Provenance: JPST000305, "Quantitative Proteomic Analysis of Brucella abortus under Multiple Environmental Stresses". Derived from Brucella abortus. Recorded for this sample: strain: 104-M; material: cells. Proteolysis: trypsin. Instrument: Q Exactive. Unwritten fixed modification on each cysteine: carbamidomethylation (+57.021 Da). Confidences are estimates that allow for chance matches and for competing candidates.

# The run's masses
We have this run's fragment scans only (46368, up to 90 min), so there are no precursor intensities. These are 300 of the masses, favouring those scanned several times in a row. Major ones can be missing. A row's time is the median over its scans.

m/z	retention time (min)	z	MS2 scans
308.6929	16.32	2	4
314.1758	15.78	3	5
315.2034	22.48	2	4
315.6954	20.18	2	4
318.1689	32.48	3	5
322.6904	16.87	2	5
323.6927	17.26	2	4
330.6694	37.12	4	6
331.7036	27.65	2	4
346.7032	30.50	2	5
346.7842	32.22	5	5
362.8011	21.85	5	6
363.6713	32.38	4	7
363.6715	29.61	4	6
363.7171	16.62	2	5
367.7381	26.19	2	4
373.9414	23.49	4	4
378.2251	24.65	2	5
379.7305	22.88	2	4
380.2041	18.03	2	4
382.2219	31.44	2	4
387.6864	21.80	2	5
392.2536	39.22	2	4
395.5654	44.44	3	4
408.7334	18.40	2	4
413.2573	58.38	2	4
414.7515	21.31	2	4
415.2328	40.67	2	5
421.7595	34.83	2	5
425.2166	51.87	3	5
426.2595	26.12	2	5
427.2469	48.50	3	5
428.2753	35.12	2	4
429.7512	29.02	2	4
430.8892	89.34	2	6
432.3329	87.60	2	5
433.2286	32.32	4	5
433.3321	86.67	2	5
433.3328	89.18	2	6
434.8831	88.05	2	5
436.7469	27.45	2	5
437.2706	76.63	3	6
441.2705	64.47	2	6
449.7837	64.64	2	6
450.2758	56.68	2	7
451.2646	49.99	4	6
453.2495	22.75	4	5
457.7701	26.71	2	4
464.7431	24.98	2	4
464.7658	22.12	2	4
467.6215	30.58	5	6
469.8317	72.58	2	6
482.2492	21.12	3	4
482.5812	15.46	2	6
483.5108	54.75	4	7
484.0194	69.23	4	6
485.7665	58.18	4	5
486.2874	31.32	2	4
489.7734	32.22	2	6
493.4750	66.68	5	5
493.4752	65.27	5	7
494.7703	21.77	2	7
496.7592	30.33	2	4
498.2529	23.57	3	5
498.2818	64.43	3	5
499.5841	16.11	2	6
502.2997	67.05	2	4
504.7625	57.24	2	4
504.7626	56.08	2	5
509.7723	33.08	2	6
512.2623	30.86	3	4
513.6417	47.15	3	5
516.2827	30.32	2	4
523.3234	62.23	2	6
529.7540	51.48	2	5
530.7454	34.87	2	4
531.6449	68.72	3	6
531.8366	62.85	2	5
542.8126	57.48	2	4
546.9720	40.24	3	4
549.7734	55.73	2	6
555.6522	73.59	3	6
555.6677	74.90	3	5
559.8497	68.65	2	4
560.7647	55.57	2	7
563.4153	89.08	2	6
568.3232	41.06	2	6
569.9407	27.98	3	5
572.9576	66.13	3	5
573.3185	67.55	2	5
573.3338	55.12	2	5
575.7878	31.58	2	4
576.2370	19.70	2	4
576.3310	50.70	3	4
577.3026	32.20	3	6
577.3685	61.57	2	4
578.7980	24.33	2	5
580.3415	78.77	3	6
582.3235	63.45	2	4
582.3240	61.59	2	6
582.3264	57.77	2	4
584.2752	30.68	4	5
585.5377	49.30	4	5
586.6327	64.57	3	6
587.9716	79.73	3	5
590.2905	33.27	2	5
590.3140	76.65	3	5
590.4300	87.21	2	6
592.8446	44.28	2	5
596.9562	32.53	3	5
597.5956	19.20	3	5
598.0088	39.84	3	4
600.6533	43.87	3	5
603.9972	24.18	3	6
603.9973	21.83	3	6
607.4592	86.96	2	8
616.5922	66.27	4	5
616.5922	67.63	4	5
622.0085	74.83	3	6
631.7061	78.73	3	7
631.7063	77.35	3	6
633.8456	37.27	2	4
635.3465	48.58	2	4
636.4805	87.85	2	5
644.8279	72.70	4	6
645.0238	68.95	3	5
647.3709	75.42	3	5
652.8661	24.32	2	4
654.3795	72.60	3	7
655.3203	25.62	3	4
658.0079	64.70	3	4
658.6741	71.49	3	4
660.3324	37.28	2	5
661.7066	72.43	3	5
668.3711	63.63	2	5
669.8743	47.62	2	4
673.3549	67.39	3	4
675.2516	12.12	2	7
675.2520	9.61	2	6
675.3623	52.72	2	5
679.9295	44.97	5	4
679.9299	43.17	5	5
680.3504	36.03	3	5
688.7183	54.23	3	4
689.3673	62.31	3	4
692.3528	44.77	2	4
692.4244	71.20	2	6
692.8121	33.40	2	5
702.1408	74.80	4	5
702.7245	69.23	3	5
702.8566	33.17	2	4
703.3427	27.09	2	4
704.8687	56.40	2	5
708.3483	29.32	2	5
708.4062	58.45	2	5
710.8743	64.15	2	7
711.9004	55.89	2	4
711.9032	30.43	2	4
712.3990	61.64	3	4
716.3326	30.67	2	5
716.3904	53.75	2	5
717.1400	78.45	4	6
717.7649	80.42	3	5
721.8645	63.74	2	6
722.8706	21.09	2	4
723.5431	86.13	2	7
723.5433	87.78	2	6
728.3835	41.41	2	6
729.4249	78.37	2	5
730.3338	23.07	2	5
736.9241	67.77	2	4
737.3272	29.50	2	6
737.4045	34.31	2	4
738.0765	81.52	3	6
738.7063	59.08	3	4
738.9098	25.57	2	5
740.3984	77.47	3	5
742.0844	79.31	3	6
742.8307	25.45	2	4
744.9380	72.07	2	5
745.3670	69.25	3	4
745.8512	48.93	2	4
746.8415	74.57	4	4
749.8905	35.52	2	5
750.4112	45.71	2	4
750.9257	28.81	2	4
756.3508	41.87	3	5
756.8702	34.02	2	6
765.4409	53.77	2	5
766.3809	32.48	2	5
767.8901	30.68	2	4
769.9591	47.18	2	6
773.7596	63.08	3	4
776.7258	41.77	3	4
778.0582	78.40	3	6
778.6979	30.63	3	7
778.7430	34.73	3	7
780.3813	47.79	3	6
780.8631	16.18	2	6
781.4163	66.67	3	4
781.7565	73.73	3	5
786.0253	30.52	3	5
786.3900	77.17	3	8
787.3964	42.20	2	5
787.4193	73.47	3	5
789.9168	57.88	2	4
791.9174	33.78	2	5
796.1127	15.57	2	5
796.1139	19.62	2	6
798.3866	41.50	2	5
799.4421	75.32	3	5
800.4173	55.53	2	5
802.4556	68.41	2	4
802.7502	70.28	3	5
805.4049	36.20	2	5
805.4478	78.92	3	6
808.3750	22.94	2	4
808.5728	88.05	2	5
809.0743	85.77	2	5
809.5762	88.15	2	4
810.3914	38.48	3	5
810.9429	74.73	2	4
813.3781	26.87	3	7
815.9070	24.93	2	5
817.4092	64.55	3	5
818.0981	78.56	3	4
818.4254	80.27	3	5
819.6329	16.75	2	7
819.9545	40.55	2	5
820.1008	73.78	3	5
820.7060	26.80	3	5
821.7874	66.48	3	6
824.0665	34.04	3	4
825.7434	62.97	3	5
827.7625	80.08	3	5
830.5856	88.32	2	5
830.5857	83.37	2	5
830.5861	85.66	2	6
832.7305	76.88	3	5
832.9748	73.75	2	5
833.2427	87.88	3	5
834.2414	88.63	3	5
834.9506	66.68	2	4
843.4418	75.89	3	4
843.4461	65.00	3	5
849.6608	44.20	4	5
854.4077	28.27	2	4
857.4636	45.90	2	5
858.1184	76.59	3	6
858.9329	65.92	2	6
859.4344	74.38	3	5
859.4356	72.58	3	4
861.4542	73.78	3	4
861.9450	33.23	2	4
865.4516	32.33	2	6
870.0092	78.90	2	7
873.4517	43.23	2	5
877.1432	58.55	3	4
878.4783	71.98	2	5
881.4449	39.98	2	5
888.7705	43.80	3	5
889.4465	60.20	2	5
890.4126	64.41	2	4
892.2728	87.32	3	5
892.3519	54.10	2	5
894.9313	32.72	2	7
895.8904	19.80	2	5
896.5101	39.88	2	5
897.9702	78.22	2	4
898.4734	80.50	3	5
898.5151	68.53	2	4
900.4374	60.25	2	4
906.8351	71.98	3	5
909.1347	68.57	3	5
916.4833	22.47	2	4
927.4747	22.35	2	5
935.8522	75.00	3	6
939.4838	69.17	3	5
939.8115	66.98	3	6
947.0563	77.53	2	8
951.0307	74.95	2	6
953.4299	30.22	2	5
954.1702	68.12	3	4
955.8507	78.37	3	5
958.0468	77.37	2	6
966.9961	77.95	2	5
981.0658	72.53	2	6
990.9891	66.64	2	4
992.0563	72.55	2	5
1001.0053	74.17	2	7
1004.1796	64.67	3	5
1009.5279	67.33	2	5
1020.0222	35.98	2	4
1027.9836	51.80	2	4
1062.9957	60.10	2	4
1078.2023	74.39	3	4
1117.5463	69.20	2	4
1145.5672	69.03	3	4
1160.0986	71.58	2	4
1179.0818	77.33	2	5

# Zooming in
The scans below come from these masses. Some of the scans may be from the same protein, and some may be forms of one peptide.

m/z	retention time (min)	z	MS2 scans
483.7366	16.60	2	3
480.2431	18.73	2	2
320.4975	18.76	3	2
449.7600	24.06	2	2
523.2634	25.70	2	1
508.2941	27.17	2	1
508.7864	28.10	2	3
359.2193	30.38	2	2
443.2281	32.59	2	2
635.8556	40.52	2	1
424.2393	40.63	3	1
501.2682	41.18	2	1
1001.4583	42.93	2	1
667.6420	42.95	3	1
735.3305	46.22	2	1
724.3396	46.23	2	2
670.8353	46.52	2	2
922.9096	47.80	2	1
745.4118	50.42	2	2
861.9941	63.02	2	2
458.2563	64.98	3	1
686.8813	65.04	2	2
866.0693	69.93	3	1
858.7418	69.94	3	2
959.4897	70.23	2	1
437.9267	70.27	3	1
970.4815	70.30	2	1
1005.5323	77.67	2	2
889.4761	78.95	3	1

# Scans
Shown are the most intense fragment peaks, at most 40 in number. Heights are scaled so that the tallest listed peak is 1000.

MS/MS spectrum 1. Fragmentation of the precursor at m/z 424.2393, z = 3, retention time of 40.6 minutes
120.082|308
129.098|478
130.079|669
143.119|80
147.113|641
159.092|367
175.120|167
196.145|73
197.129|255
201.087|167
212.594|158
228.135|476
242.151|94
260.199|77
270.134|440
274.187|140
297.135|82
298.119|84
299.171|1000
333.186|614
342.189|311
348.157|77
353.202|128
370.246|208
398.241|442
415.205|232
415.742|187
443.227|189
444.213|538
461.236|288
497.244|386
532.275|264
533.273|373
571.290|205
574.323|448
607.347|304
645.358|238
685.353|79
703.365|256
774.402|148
Peptide call: VQAVVAELQGEK
Posterior probability: 99%
Interpreted peaks: y1 (147.11), y4 (461.24), y5 (574.32), y6 (703.37), y7 (774.40), b2 (228.14), b3 (299.17), b4 (398.24), y4-H2O (443.23), y4-NH3 (444.21), y6-H2O (685.35), a4 (370.25)

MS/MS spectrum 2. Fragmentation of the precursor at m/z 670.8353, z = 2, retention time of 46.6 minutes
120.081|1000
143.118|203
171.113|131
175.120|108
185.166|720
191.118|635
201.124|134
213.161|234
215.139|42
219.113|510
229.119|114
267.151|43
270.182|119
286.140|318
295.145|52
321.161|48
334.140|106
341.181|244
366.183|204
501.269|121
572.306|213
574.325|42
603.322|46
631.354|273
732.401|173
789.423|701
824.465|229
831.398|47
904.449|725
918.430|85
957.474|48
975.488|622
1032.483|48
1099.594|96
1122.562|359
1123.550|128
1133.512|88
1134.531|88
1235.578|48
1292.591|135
Peptide call: AFFADGTGANTLR
Posterior probability: 99%
Interpreted peaks: y1 (175.12), y6 (631.35), y7 (732.40), y8 (789.42), y9 (904.45), y10 (975.49), y11 (1122.56), b2 (219.11), b3 (366.18), y10-H2O (957.47), a2 (191.12), TL internal (215.14), FF-CO internal (267.15), FF internal (295.15), FAD internal (334.14), F immonium (120.08)

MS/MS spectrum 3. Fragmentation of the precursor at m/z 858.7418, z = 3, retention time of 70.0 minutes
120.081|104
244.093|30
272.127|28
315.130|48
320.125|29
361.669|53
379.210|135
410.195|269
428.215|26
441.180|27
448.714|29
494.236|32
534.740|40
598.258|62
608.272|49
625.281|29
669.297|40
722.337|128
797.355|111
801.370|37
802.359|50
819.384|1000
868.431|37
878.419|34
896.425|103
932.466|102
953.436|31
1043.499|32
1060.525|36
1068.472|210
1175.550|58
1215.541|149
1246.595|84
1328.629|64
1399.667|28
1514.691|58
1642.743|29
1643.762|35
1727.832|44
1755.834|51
Peptide call: DRNPDAQVGDFIADQLPPMDFGR
Posterior probability: 99%
Interpreted peaks: y3 (379.21), y4 (494.24), y5 (625.28), y6 (722.34), y6^2 (361.67), y7 (819.38), y7^2 (410.20), y8 (932.47), y9 (1060.53), y10 (1175.55), y11 (1246.60), b5 (598.26), b6 (669.30), b7 (797.36), b8 (896.43), b8^2 (448.71), b9 (953.44), b10 (1068.47), b10^2 (534.74), b11 (1215.54), b11^2 (608.27), b12 (1328.63), b13 (1399.67), b14 (1514.69), b15 (1642.74), b16 (1755.83), b16^2 (878.42), y7-H2O (801.37), y7-NH3 (802.36), y9-NH3 (1043.50), a8 (868.43), a16 (1727.83), DQ internal (244.09), VGD internal (272.13), DAQ internal (315.13), GDF internal (320.13), IADQ internal (428.22), PPMD internal (441.18), F immonium (120.08)

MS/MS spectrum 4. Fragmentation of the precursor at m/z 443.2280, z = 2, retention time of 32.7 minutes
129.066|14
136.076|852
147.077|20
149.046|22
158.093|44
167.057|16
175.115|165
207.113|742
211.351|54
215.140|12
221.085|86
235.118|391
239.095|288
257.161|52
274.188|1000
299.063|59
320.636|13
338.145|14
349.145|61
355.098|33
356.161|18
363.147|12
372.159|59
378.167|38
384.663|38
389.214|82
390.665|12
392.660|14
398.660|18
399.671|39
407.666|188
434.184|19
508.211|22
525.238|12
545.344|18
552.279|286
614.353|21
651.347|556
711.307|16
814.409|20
Peptide call: AYVYDVR
Posterior probability: 99%
Interpreted peaks: y2 (274.19), y3 (389.21), y4 (552.28), y5 (651.35), y6 (814.41), y1-NH3 (158.09), y2-NH3 (257.16), a2 (207.11), VYD internal (378.17), Y immonium (136.08)

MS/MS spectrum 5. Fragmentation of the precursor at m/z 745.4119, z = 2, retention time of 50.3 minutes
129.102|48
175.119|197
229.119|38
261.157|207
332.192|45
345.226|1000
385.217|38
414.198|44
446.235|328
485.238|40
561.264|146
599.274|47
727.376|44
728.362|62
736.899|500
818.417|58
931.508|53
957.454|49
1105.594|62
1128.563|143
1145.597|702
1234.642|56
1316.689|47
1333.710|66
Peptide call: RVEYGNVIVDLGR
Posterior probability: 99%
Interpreted peaks: y1 (175.12), y3 (345.23), y10 (1105.59), y11 (1234.64), y12 (1333.71), b3 (385.22), b7 (818.42), b8 (931.51), b10 (1145.60), y12-NH3 (1316.69), b10-NH3 (1128.56), precursor-NH3^2 (736.90), VE internal (229.12)

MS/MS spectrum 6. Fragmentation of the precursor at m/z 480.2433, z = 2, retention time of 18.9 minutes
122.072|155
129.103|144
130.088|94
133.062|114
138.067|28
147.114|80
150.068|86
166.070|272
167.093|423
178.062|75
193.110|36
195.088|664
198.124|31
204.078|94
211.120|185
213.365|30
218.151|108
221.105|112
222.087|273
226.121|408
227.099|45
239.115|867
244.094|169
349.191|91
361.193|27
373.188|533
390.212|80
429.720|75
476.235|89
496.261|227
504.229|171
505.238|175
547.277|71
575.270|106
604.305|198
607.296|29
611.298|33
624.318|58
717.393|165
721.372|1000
Peptide call: THPQFMAK
Posterior probability: 99%
Interpreted peaks: y1 (147.11), y2 (218.15), y3 (349.19), y4 (496.26), y5 (624.32), y6 (721.37), y6^2 (361.19), y7^2 (429.72), b2 (239.12), b5 (611.30), y1-H2O (129.10), y1-NH3 (130.09), y5-NH3 (607.30), b2-H2O (221.11), a2 (211.12), PQF internal (373.19), PQFM internal (504.23), PQFMA internal (575.27)

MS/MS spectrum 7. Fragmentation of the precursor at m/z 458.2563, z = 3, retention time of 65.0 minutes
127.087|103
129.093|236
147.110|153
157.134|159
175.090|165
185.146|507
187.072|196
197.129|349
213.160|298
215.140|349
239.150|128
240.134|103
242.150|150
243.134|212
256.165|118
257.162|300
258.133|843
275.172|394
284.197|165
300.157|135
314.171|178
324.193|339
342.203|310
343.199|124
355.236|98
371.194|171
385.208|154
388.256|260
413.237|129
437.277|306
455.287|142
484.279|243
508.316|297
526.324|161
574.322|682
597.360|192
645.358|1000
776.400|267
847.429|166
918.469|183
Peptide call: EIVLAAMADAIQK
Posterior probability: 99%
Interpreted peaks: y1 (147.11), y2 (275.17), y3 (388.26), y5 (574.32), y6 (645.36), y7 (776.40), y8 (847.43), y9 (918.47), b2 (243.13), b3 (342.20), b4 (455.29), b5 (526.32), b6 (597.36), y2-H2O (257.16), b3-H2O (324.19), b4-H2O (437.28), b5-H2O (508.32), a2 (215.14), AD internal (187.07), IV internal (213.16), IQ internal (242.15), LAA internal (256.17), VLA internal (284.20), DAI internal (300.16), VLAA internal (355.24), ADAI internal (371.19)

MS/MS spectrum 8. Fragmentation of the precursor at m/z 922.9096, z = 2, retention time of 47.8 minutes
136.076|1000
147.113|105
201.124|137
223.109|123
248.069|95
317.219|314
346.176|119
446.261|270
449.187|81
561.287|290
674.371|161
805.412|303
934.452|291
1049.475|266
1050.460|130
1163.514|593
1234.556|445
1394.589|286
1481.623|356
Peptide call: LSYSCANDEMIDEGIK
Posterior probability: 99%
Interpreted peaks: y1 (147.11), y3 (317.22), y4 (446.26), y5 (561.29), y6 (674.37), y7 (805.41), y8 (934.45), y9 (1049.48), y10 (1163.51), y11 (1234.56), y12 (1394.59), y13 (1481.62), b2 (201.12), b3-H2O (346.18), SC internal (248.07), Y immonium (136.08)

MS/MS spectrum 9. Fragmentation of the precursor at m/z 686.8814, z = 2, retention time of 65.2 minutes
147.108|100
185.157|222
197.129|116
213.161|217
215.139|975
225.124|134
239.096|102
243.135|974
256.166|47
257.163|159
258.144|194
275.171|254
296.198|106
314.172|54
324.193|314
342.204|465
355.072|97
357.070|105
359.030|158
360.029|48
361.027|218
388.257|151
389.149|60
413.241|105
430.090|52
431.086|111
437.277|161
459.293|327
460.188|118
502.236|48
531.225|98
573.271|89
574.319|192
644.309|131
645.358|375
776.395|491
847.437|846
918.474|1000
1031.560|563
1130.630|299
The same neutral mass as scan 7, at another charge and at about the same time. Recurring here: that scan's b3, y2, y3, y5, y6, y7, y8 and y9.
Peptide call: EIVLAAMADAIQK
Posterior probability: 99%
Interpreted peaks: y2 (275.17), y3 (388.26), y4 (459.29), y5 (574.32), y6 (645.36), y7 (776.40), y8 (847.44), y9 (918.47), y10 (1031.56), y11 (1130.63), b2 (243.14), b3 (342.20), y2-H2O (257.16), y2-NH3 (258.14), b2-H2O (225.12), b3-H2O (324.19), b4-H2O (437.28), a2 (215.14), IV internal (213.16), LAA internal (256.17), AMAD internal (389.15)

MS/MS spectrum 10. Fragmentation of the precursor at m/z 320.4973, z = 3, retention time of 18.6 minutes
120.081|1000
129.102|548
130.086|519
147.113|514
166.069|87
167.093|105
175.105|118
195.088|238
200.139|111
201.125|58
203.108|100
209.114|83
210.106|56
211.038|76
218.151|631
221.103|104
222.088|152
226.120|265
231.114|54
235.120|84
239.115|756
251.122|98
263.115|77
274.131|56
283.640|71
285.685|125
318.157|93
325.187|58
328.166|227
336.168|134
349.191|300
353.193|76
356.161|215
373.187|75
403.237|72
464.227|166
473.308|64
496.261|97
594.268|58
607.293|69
The same neutral mass as scan 6, at another charge and at about the same time. The peaks in common include scan 6's b2, y1, y2, y3 and y4.
Peptide call: THPQFMAK
Posterior probability: 99%
Interpreted peaks: y1 (147.11), y2 (218.15), y3 (349.19), y4 (496.26), b2 (239.12), b3 (336.17), b4 (464.23), y1-H2O (129.10), y1-NH3 (130.09), y2-H2O (200.14), y2-NH3 (201.13), y5-NH3 (607.29), b2-H2O (221.10), b3-H2O (318.16), b5-NH3 (594.27), PQ internal (226.12), HP internal (235.12), PQF internal (373.19), F immonium (120.08)

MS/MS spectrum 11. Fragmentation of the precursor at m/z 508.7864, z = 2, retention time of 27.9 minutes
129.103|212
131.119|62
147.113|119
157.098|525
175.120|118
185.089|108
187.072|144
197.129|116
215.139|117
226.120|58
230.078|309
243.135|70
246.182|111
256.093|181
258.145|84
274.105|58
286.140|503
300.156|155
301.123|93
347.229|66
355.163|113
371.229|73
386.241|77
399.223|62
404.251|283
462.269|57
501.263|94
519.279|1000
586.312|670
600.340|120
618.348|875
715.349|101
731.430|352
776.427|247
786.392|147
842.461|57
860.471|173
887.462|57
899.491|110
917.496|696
Peptide call: VGEIVN[Deamidated]GTVK
Posterior probability: 99%
Interpreted peaks: y1 (147.11), y2 (246.18), y3 (347.23), y4 (404.25), y5 (519.28), y6 (618.35), y7 (731.43), y8 (860.47), y9 (917.50), b2 (157.10), b3 (286.14), b4 (399.22), y4-H2O (386.24), y5-H2O (501.26), y6-H2O (600.34), y8-H2O (842.46), y9-H2O (899.49), a2 (129.10), a3 (258.15), a4 (371.23), GE internal (187.07), EI-CO internal (215.14), EI internal (243.14), N[Deamidated]GT-H2O internal (256.09), N[Deamidated]GT internal (274.11), GEI internal (300.16)

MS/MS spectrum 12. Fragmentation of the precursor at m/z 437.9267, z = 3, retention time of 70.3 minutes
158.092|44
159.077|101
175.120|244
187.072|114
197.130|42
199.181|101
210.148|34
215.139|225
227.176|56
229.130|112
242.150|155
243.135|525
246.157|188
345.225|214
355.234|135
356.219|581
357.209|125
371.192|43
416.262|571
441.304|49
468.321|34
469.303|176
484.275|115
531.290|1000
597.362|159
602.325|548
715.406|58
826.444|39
Peptide call: LELLQIADAVAR
Posterior probability: 99%
Interpreted peaks: y1 (175.12), y2 (246.16), y3 (345.23), y4 (416.26), y5 (531.29), y6 (602.33), y7 (715.41), b2 (243.14), b3 (356.22), b4 (469.30), b5 (597.36), y1-NH3 (158.09), y2-NH3 (229.13), y8-NH3 (826.44), a2 (215.14), a4 (441.30), AD-CO internal (159.08), AD internal (187.07), LL-CO internal (199.18), LL internal (227.18), LQ internal (242.15), LLQ internal (355.23), IADA internal (371.19), LLQI internal (468.32), ELLQ internal (484.28)

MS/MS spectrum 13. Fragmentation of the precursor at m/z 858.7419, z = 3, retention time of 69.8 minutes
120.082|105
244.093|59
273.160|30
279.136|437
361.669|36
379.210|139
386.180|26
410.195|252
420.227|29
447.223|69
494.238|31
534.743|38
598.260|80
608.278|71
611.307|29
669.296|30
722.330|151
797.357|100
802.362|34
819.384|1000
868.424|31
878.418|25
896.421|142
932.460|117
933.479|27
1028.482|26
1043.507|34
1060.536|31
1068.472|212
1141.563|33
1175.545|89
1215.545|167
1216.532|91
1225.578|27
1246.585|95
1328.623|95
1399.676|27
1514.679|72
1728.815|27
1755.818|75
Same precursor as scan 3 and at about the same time. Shared peaks include that scan's y6, y6^2, y7, y7^2, y8, y9, y10 and y11.
Peptide call: DRNPDAQVGDFIADQLPPMDFGR
Posterior probability: 99%
Interpreted peaks: y3 (379.21), y4 (494.24), y6 (722.33), y6^2 (361.67), y7 (819.38), y7^2 (410.20), y8 (932.46), y9 (1060.54), y10 (1175.55), y11 (1246.59), b3 (386.18), b5 (598.26), b6 (669.30), b7 (797.36), b8 (896.42), b10 (1068.47), b10^2 (534.74), b11 (1215.55), b11^2 (608.28), b12 (1328.62), b13 (1399.68), b14 (1514.68), b16 (1755.82), b16^2 (878.42), y7-NH3 (802.36), y9-NH3 (1043.51), a8 (868.42), DQ internal (244.09), DFIA internal (447.22), F immonium (120.08)

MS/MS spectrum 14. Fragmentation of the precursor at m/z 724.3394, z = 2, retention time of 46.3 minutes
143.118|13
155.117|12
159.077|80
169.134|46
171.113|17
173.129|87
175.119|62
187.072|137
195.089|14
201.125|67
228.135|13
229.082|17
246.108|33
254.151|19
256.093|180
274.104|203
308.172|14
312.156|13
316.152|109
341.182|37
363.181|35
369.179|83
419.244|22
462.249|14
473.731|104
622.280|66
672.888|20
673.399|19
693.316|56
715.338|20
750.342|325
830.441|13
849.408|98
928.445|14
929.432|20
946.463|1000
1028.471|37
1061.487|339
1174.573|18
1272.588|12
Peptide call: DASIDPVGACVGMR
Posterior probability: 99%
Interpreted peaks: y1 (175.12), y3 (363.18), y4 (462.25), y5 (622.28), y6 (693.32), y7 (750.34), y8 (849.41), y9 (946.46), y9^2 (473.73), y10 (1061.49), y11 (1174.57), b2 (187.07), b3 (274.10), y9-NH3 (929.43), b3-H2O (256.09), b4-H2O (369.18), a2 (159.08), a3 (246.11), precursor-H2O^2 (715.34), SI-CO internal (173.13), SI internal (201.13), VGA internal (228.14), PVG internal (254.15), DPV internal (312.16), SID internal (316.15)

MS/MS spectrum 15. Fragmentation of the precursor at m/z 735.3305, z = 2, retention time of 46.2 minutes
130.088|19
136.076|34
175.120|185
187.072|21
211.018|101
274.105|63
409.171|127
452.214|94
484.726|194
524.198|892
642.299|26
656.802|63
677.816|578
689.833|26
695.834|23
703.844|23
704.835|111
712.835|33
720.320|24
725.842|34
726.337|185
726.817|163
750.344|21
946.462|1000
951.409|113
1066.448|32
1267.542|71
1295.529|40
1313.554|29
Peptide call: DASIDPVGACVGMR with a sodium ion in place of a proton (+21.982 Da) (unlocalised)
Posterior probability: 40%
Close rivals: other (60%)
Interpreted peaks: y1 (175.12), y7 (750.34), y9 (946.46), y12^2 (642.30), y13^2 (677.82), b2 (187.07), b3 (274.11), b5 (524.20), b7 (720.32), y10-NH3 (1066.45), precursor-NH3^2 (726.82), ASID[Cation:Na] internal (409.17)

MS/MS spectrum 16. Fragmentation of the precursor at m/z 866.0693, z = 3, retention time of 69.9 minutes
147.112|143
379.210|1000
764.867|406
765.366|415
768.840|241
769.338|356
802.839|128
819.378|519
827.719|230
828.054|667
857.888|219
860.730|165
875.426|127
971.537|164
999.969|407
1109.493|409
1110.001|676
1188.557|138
Peptide call: DRNPDAQVGDFIADQLPPMDFGR plus a sodium ion in place of a proton (+21.982 Da), site not determined
Posterior probability: 40%
Close rivals: other (60%)
Interpreted peaks: y3 (379.21), y7 (819.38), y13^2 (764.87), y18^2 (999.97), y22^3 (827.72), b14^2 (768.84), b20^2 (1109.49), y13^2+i (765.37), b14^2+i (769.34), y22^3+i (828.05), b20^2+i (1110.00)

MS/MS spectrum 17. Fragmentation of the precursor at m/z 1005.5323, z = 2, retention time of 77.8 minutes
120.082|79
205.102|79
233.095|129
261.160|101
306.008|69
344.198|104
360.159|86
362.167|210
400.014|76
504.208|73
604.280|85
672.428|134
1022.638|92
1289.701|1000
Peptide call: LFTMEVPEIYDGIIEIK
Posterior probability: 60%
Close rivals: other (40%)
Interpreted peaks: y6 (672.43), y11 (1289.70), b2 (261.16), b3-H2O (344.20), b5-H2O (604.28), TM-CO internal (205.10), TM internal (233.10), MEV internal (360.16), F immonium (120.08)

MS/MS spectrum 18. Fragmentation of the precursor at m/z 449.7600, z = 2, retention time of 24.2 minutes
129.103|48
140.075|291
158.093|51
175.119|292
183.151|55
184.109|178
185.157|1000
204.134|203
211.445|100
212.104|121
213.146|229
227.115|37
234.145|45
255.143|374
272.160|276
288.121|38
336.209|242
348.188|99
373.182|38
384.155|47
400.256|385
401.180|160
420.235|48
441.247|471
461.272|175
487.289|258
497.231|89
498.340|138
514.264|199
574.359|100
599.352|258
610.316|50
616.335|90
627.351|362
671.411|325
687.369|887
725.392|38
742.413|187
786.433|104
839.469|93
Peptide call: RDELIPR
Posterior probability: 99%
Interpreted peaks: y1 (175.12), y4 (498.34), y6 (742.41), b3 (401.18), b4 (514.26), b5 (627.35), y1-NH3 (158.09), y2-NH3 (255.14), y6-NH3 (725.39), b3-NH3 (384.16), b5-NH3 (610.32), a3 (373.18), a5 (599.35), precursor-NH3^2 (441.25)

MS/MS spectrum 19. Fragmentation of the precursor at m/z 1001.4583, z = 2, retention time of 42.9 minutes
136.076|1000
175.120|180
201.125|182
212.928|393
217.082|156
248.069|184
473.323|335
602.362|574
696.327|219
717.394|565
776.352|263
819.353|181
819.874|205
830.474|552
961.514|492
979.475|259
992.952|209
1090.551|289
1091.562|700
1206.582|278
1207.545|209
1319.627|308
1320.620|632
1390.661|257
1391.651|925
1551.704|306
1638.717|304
Peptide call: LSYSCANDEMIDEGIKR picked at isotope +1
Posterior probability: 65%
Close rivals: LSYSCAN[Deamidated]DEMIDEGIKR (30%)
Interpreted peaks, taking the likeliest candidate: y1 (175.12), y4 (473.32), y5 (602.36), y6 (717.39), y7 (830.47), y8 (961.51), y9 (1090.55), y11 (1319.63), y12 (1390.66), y14^2 (819.35), b2 (201.13), SC internal (248.07), Y immonium (136.08), y9+i (1091.56), y11+i (1320.62)

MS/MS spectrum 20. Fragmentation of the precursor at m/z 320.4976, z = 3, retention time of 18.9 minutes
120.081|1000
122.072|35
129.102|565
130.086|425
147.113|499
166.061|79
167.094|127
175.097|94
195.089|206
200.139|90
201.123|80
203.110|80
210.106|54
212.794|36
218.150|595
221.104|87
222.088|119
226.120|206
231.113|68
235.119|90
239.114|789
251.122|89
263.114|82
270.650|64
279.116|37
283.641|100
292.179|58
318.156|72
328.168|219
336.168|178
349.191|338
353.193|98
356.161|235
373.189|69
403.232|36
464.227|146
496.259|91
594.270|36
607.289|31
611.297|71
The same precursor as scan 10 and at about the same time. The peaks in common include that scan's b2, b3, b4, y1, y2, y3 and y4.
Peptide call: THPQFMAK
Posterior probability: 99%
Interpreted peaks: y1 (147.11), y2 (218.15), y3 (349.19), y3^2 (175.10), y4 (496.26), b2 (239.11), b3 (336.17), b4 (464.23), b5 (611.30), y1-H2O (129.10), y1-NH3 (130.09), y2-H2O (200.14), y2-NH3 (201.12), y5-NH3 (607.29), b2-H2O (221.10), b3-H2O (318.16), b5-NH3 (594.27), PQ internal (226.12), HP internal (235.12), FM-CO internal (251.12), FM internal (279.12), PQF internal (373.19), F immonium (120.08)

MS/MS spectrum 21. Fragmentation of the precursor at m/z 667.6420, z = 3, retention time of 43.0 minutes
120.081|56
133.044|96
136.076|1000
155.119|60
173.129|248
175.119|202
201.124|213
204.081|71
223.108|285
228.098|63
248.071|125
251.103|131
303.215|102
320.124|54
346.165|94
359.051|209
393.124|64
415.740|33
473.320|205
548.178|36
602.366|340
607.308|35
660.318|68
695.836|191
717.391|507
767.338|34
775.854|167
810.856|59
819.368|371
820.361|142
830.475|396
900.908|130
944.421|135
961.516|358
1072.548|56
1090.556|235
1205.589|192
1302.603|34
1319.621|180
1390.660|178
Relative to scan 8, the neutral mass is about 156.10 Da heavier. Recurring here: that scan's b2. Moved by the same mass: that scan's y1 to 303.22 (y2 here), y3 to 473.32 (y4 here), y4 to 602.37 (y5 here), y5 to 717.39 (y6 here), y6 to 830.48 (y7 here).
Peptide call: LSYSCANDEMIDEGIKR
Posterior probability: 99%
Interpreted peaks: y1 (175.12), y2 (303.22), y4 (473.32), y5 (602.37), y6 (717.39), y7 (830.48), y7^2 (415.74), y8 (961.52), y9 (1090.56), y10 (1205.59), y11 (1319.62), y11^2 (660.32), y12 (1390.66), y12^2 (695.84), y13^2 (775.85), y14^2 (819.37), y15^2 (900.91), y16^2 (944.42), b2 (201.12), y9-H2O (1072.55), y11-NH3 (1302.60), y13-NH3^2 (767.34), y14-NH3^2 (810.86), a2 (173.13), SY-CO internal (223.11), SC internal (248.07), SY internal (251.10), C(cam) immonium (133.04), Y immonium (136.08)

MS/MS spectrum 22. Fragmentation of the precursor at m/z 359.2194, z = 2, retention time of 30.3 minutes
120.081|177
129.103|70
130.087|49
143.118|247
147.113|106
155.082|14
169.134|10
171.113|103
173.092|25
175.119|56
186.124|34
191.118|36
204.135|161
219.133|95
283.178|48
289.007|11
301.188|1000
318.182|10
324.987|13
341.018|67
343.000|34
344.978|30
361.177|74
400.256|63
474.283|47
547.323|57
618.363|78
Peptide call: VAFVPGK
Posterior probability: 99%
Interpreted peaks: y1 (147.11), y2 (204.14), y3 (301.19), y4 (400.26), y5 (547.32), y6 (618.36), b2 (171.11), b3 (318.18), y1-H2O (129.10), y1-NH3 (130.09), y2-H2O (186.12), y3-H2O (283.18), a2 (143.12), PG internal (155.08), F immonium (120.08)

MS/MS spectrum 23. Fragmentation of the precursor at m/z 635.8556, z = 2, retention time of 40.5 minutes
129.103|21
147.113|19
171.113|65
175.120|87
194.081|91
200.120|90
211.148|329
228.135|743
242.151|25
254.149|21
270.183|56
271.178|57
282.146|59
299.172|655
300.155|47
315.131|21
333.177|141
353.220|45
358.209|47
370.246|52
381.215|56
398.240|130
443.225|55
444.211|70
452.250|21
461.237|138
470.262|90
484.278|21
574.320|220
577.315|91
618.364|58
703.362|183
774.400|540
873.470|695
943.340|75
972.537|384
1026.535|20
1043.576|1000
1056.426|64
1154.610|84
The same neutral mass as scan 1, in a different charge state and at about the same time. Recurring here: scan 1's b2, b3, b4, y1, y4, y5, y6 and y7.
Peptide call: VQAVVAELQGEK
Posterior probability: 99%
Interpreted peaks: y1 (147.11), y3 (333.18), y4 (461.24), y5 (574.32), y6 (703.36), y7 (774.40), y8 (873.47), y9 (972.54), y10 (1043.58), b2 (228.14), b3 (299.17), b4 (398.24), y1-H2O (129.10), y4-H2O (443.23), y4-NH3 (444.21), y11-NH3 (1154.61), y11-H2O^2 (577.32), b3-NH3 (282.15), b4-NH3 (381.22), a3 (271.18), a4 (370.25), AV internal (171.11), LQ internal (242.15), AVV internal (270.18), VAE internal (300.16), QGE internal (315.13)

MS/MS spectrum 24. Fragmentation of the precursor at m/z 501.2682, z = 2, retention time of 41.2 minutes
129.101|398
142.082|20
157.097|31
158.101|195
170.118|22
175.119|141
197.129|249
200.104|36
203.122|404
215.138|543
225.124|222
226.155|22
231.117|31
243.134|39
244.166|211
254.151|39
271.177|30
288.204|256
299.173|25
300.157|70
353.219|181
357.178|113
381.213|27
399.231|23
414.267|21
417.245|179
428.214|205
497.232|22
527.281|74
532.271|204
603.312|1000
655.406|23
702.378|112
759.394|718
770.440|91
Peptide call: ELGVADELR
Posterior probability: 99%
Interpreted peaks: y1 (175.12), y2 (288.20), y3 (417.25), y4 (532.27), y5 (603.31), y6 (702.38), y7 (759.39), b2 (243.13), b3 (300.16), b4 (399.23), y2-NH3 (271.18), b2-H2O (225.12), b4-H2O (381.21), a2 (215.14), GV-CO internal (129.10), GV internal (157.10)

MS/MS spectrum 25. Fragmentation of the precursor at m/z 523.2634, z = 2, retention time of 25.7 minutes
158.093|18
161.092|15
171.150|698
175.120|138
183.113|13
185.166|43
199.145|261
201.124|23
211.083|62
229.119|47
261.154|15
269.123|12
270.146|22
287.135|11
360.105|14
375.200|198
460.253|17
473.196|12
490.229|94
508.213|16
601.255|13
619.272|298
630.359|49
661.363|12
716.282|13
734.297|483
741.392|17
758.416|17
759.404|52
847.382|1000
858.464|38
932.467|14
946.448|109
Peptide call: VVLDEDAER
Posterior probability: 99%
Interpreted peaks: y1 (175.12), y3 (375.20), y4 (490.23), y5 (619.27), y6 (734.30), y7 (847.38), y8 (946.45), b2 (199.15), y1-NH3 (158.09), y2-NH3 (287.14), y4-NH3 (473.20), y5-H2O (601.26), y6-H2O (716.28), a2 (171.15), LD-CO internal (201.12), LD internal (229.12), DED internal (360.11)
Probable co-eluting peptide: TSVEGLAQGGK, charge 2, m/z 523.78; its peaks: y3 (261.15), y5 (460.25), y7 (630.36), y8 (759.40)

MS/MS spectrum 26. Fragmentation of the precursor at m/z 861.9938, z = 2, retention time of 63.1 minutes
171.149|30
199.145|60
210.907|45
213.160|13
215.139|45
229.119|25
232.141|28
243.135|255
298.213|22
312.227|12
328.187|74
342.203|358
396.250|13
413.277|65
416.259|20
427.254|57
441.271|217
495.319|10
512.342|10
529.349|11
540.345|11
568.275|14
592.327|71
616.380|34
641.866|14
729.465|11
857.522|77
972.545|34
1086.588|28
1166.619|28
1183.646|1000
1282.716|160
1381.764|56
Peptide call: IEVVVPNDQLSLAIGR
Posterior probability: 99%
Interpreted peaks: y2 (232.14), y4 (416.26), y5 (529.35), y6 (616.38), y7 (729.47), y8 (857.52), y9 (972.55), y10 (1086.59), y11 (1183.65), y11^2 (592.33), y12 (1282.72), y12^2 (641.87), b2 (243.14), b3 (342.20), b4 (441.27), b5 (540.35), y11-NH3 (1166.62), a2 (215.14), a4 (413.28), a5 (512.34), VV-CO internal (171.15), VV internal (199.15), EV internal (229.12), VVV internal (298.21), EVV internal (328.19), EVVV internal (427.25), PNDQL internal (568.28)

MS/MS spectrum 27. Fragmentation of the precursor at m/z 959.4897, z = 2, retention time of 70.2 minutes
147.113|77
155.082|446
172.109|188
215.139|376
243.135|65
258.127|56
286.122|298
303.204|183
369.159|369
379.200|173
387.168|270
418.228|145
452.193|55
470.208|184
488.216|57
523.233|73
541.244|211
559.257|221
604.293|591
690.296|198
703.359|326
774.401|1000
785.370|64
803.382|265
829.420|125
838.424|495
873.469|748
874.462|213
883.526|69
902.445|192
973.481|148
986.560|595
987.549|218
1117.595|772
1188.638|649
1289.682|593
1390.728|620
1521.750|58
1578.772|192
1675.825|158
Peptide call: ELPGMTTAMLVAVGEDGVK
Posterior probability: 99%
Interpreted peaks: y1 (147.11), y3 (303.20), y4 (418.23), y6 (604.29), y7 (703.36), y8 (774.40), y9 (873.47), y10 (986.56), y11 (1117.60), y12 (1188.64), y13 (1289.68), y14 (1390.73), y15 (1521.75), y16 (1578.77), y17 (1675.83), y17^2 (838.42), b2 (243.14), y17-H2O^2 (829.42), b4-H2O (379.20), a2 (215.14), PG internal (155.08), PGM internal (286.12), PGMT internal (387.17), PGMTT internal (488.22), PGMTTA internal (559.26)

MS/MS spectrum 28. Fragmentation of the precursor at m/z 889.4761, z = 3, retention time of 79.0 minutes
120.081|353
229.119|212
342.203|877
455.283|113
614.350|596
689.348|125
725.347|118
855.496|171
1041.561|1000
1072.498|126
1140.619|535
Peptide call: IDIIPWSPDAASFIVN[Deamidated]ALQPAEVAK
Posterior probability: 90%
Interpreted peaks: y6 (614.35), y8 (855.50), y10 (1041.56), y11 (1140.62), b2 (229.12), b3 (342.20), b4 (455.28), F immonium (120.08)

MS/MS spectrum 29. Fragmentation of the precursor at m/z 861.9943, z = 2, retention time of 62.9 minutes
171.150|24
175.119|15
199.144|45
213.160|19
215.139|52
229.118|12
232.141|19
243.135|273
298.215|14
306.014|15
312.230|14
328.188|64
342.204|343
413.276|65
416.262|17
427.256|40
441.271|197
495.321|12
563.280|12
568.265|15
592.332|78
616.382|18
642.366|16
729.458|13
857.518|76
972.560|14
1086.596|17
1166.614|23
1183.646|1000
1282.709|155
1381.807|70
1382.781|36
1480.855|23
The same precursor as scan 26 and at about the same time. Recurring here: that scan's y6, y7, y8, y9, y10, y11, y11^2 and y12.
Peptide call: IEVVVPNDQLSLAIGR
Posterior probability: 99%
Interpreted peaks: y1 (175.12), y2 (232.14), y4 (416.26), y6 (616.38), y7 (729.46), y8 (857.52), y9 (972.56), y10 (1086.60), y11 (1183.65), y11^2 (592.33), y12 (1282.71), y14 (1480.86), b2 (243.14), b3 (342.20), b4 (441.27), y11-NH3 (1166.61), a2 (215.14), a4 (413.28), VV-CO internal (171.15), VV internal (199.14), EV internal (229.12), VVV internal (298.22), EVV internal (328.19), EVVV internal (427.26)

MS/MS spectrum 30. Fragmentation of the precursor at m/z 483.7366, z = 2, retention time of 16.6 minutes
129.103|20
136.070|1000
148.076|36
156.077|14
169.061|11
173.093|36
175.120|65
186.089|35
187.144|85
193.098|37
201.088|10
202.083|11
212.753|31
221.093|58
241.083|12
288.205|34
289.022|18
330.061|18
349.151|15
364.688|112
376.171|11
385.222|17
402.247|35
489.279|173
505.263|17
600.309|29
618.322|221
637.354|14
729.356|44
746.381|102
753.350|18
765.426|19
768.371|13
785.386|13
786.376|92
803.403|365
Peptide call: YGQESNIR
Posterior probability: 99%
Interpreted peaks: y1 (175.12), y2 (288.21), y3 (402.25), y4 (489.28), y5 (618.32), y6 (746.38), y7 (803.40), b2 (221.09), b3 (349.15), y3-NH3 (385.22), y5-H2O (600.31), y6-NH3 (729.36), y6-H2O^2 (364.69), y7-H2O (785.39), y7-NH3 (786.38), a2 (193.10), GQ internal (186.09), SN internal (202.08)

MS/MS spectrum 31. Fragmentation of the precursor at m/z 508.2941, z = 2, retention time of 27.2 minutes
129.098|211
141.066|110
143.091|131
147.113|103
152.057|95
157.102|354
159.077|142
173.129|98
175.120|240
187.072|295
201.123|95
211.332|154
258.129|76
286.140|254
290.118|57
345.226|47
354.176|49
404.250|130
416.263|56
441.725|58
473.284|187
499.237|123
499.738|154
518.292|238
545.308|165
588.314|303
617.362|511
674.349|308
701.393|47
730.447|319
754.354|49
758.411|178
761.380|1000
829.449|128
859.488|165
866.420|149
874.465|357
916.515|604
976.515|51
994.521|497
Compared with scan 11, the neutral mass is about 0.98 Da lighter. The peaks in common include that scan's b3, y1 and y4. Shifted by that mass: scan 11's y5 to 518.29, y6 to 617.36, y7 to 730.45, y8 to 859.49, y9 to 916.52.
Peptide call: VGEIVNGTVK
Posterior probability: 99%
Interpreted peaks: y1 (147.11), y4 (404.25), y5 (518.29), y6 (617.36), y7 (730.45), y8 (859.49), y9 (916.52), b3 (286.14)
Probable co-eluting peptide: AALSEEQIR, charge 2, m/z 508.77; its peaks: y1 (175.12), y3 (416.26), y4 (545.31), y5 (674.35), y6 (761.38), y7 (874.47)

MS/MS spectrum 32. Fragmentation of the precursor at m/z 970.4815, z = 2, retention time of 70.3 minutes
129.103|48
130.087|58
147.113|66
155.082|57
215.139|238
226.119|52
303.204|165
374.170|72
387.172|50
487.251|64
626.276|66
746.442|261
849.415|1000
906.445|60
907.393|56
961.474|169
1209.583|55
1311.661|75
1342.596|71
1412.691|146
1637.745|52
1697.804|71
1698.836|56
Peptide call: ELPGMTTAMLVAVGEDGVK with a sodium ion in place of a proton (+21.982 Da) (unlocalised)
Posterior probability: 40%
Close rivals: other (60%)
Interpreted peaks: y1 (147.11), y3 (303.20), y6 (626.28), y13 (1311.66), y17^2 (849.42), b16 (1637.75), y1-H2O (129.10), y1-NH3 (130.09), a2 (215.14), precursor-H2O^2 (961.47), PG internal (155.08), PGMT internal (387.17)

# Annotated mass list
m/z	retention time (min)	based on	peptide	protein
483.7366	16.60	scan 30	YGQESNIR	nusA
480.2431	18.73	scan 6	THPQFMAK	nusA
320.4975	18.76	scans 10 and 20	THPQFMAK	nusA
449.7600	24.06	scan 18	RDELIPR	nusA
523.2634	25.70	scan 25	VVLDEDAER	nusA
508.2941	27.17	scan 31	VGEIVNGTVK	nusA
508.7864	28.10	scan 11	VGEIVN[Deamidated]GTVK	nusA
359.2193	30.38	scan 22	VAFVPGK	Aminotransferase, class I (Q57CC9)
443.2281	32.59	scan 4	AYVYDVR	nusA
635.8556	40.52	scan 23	VQAVVAELQGEK	nusA
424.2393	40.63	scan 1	VQAVVAELQGEK	nusA
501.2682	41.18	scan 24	ELGVADELR	nusA
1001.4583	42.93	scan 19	LSYSCANDEMIDEGIKR picked at isotope +1 (uncertain)	Aminotransferase, class I (Q57CC9)
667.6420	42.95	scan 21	LSYSCANDEMIDEGIKR	Aminotransferase, class I (Q57CC9)
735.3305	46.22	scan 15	DASIDPVGACVGMR, carrying a sodium ion in place of a proton (+21.982 Da) at an undetermined site (only a guess)	nusA, if the peptide is right
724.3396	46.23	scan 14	DASIDPVGACVGMR	nusA
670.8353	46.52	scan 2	AFFADGTGANTLR	Aminotransferase, class I (Q57CC9)
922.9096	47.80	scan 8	LSYSCANDEMIDEGIK	Aminotransferase, class I (Q57CC9)
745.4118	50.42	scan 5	RVEYGNVIVDLGR	nusA
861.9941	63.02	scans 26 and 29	IEVVVPNDQLSLAIGR	nusA
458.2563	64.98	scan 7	EIVLAAMADAIQK	nusA
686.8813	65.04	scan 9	EIVLAAMADAIQK	nusA
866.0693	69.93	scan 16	DRNPDAQVGDFIADQLPPMDFGR, carrying a sodium ion in place of a proton (+21.982 Da) at an undetermined site (only a guess)	nusA, if the peptide is right
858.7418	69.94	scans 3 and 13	DRNPDAQVGDFIADQLPPMDFGR	nusA
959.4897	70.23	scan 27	ELPGMTTAMLVAVGEDGVK	nusA
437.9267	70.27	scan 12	LELLQIADAVAR	nusA
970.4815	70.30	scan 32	ELPGMTTAMLVAVGEDGVK plus a sodium ion in place of a proton (+21.982 Da), site not determined (only a guess)	nusA, if the peptide is right
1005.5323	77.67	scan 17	LFTMEVPEIYDGIIEIK (uncertain)	nusA, if the peptide is right
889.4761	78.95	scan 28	IDIIPWSPDAASFIVN[Deamidated]ALQPAEVAK	nusA

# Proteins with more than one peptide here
- Scans 1, 3, 4, 5, 6, 7, 9, 10, 11, 12, 13, 14, 18, 20, 23, 24, 25, 26, 27, 28, 29, 30 and 31: 16 peptides of Transcription termination/antitermination protein NusA (nusA, Q57AA2). These scans cover residues 8-19, 26-38, 44-51, 87-109, 139-161, 168-174, 185-191, 204-211, 246-259, 263-324 and 431-458 of its 537 residues. Scans 15, 16, 17 and 32 may belong here too.
- Scans 2, 8, 19, 21 and 22: 4 peptides of Aminotransferase, class I (BruAb1_1374, Q57CC9). These scans cover residues 360-396 of its 410 residues.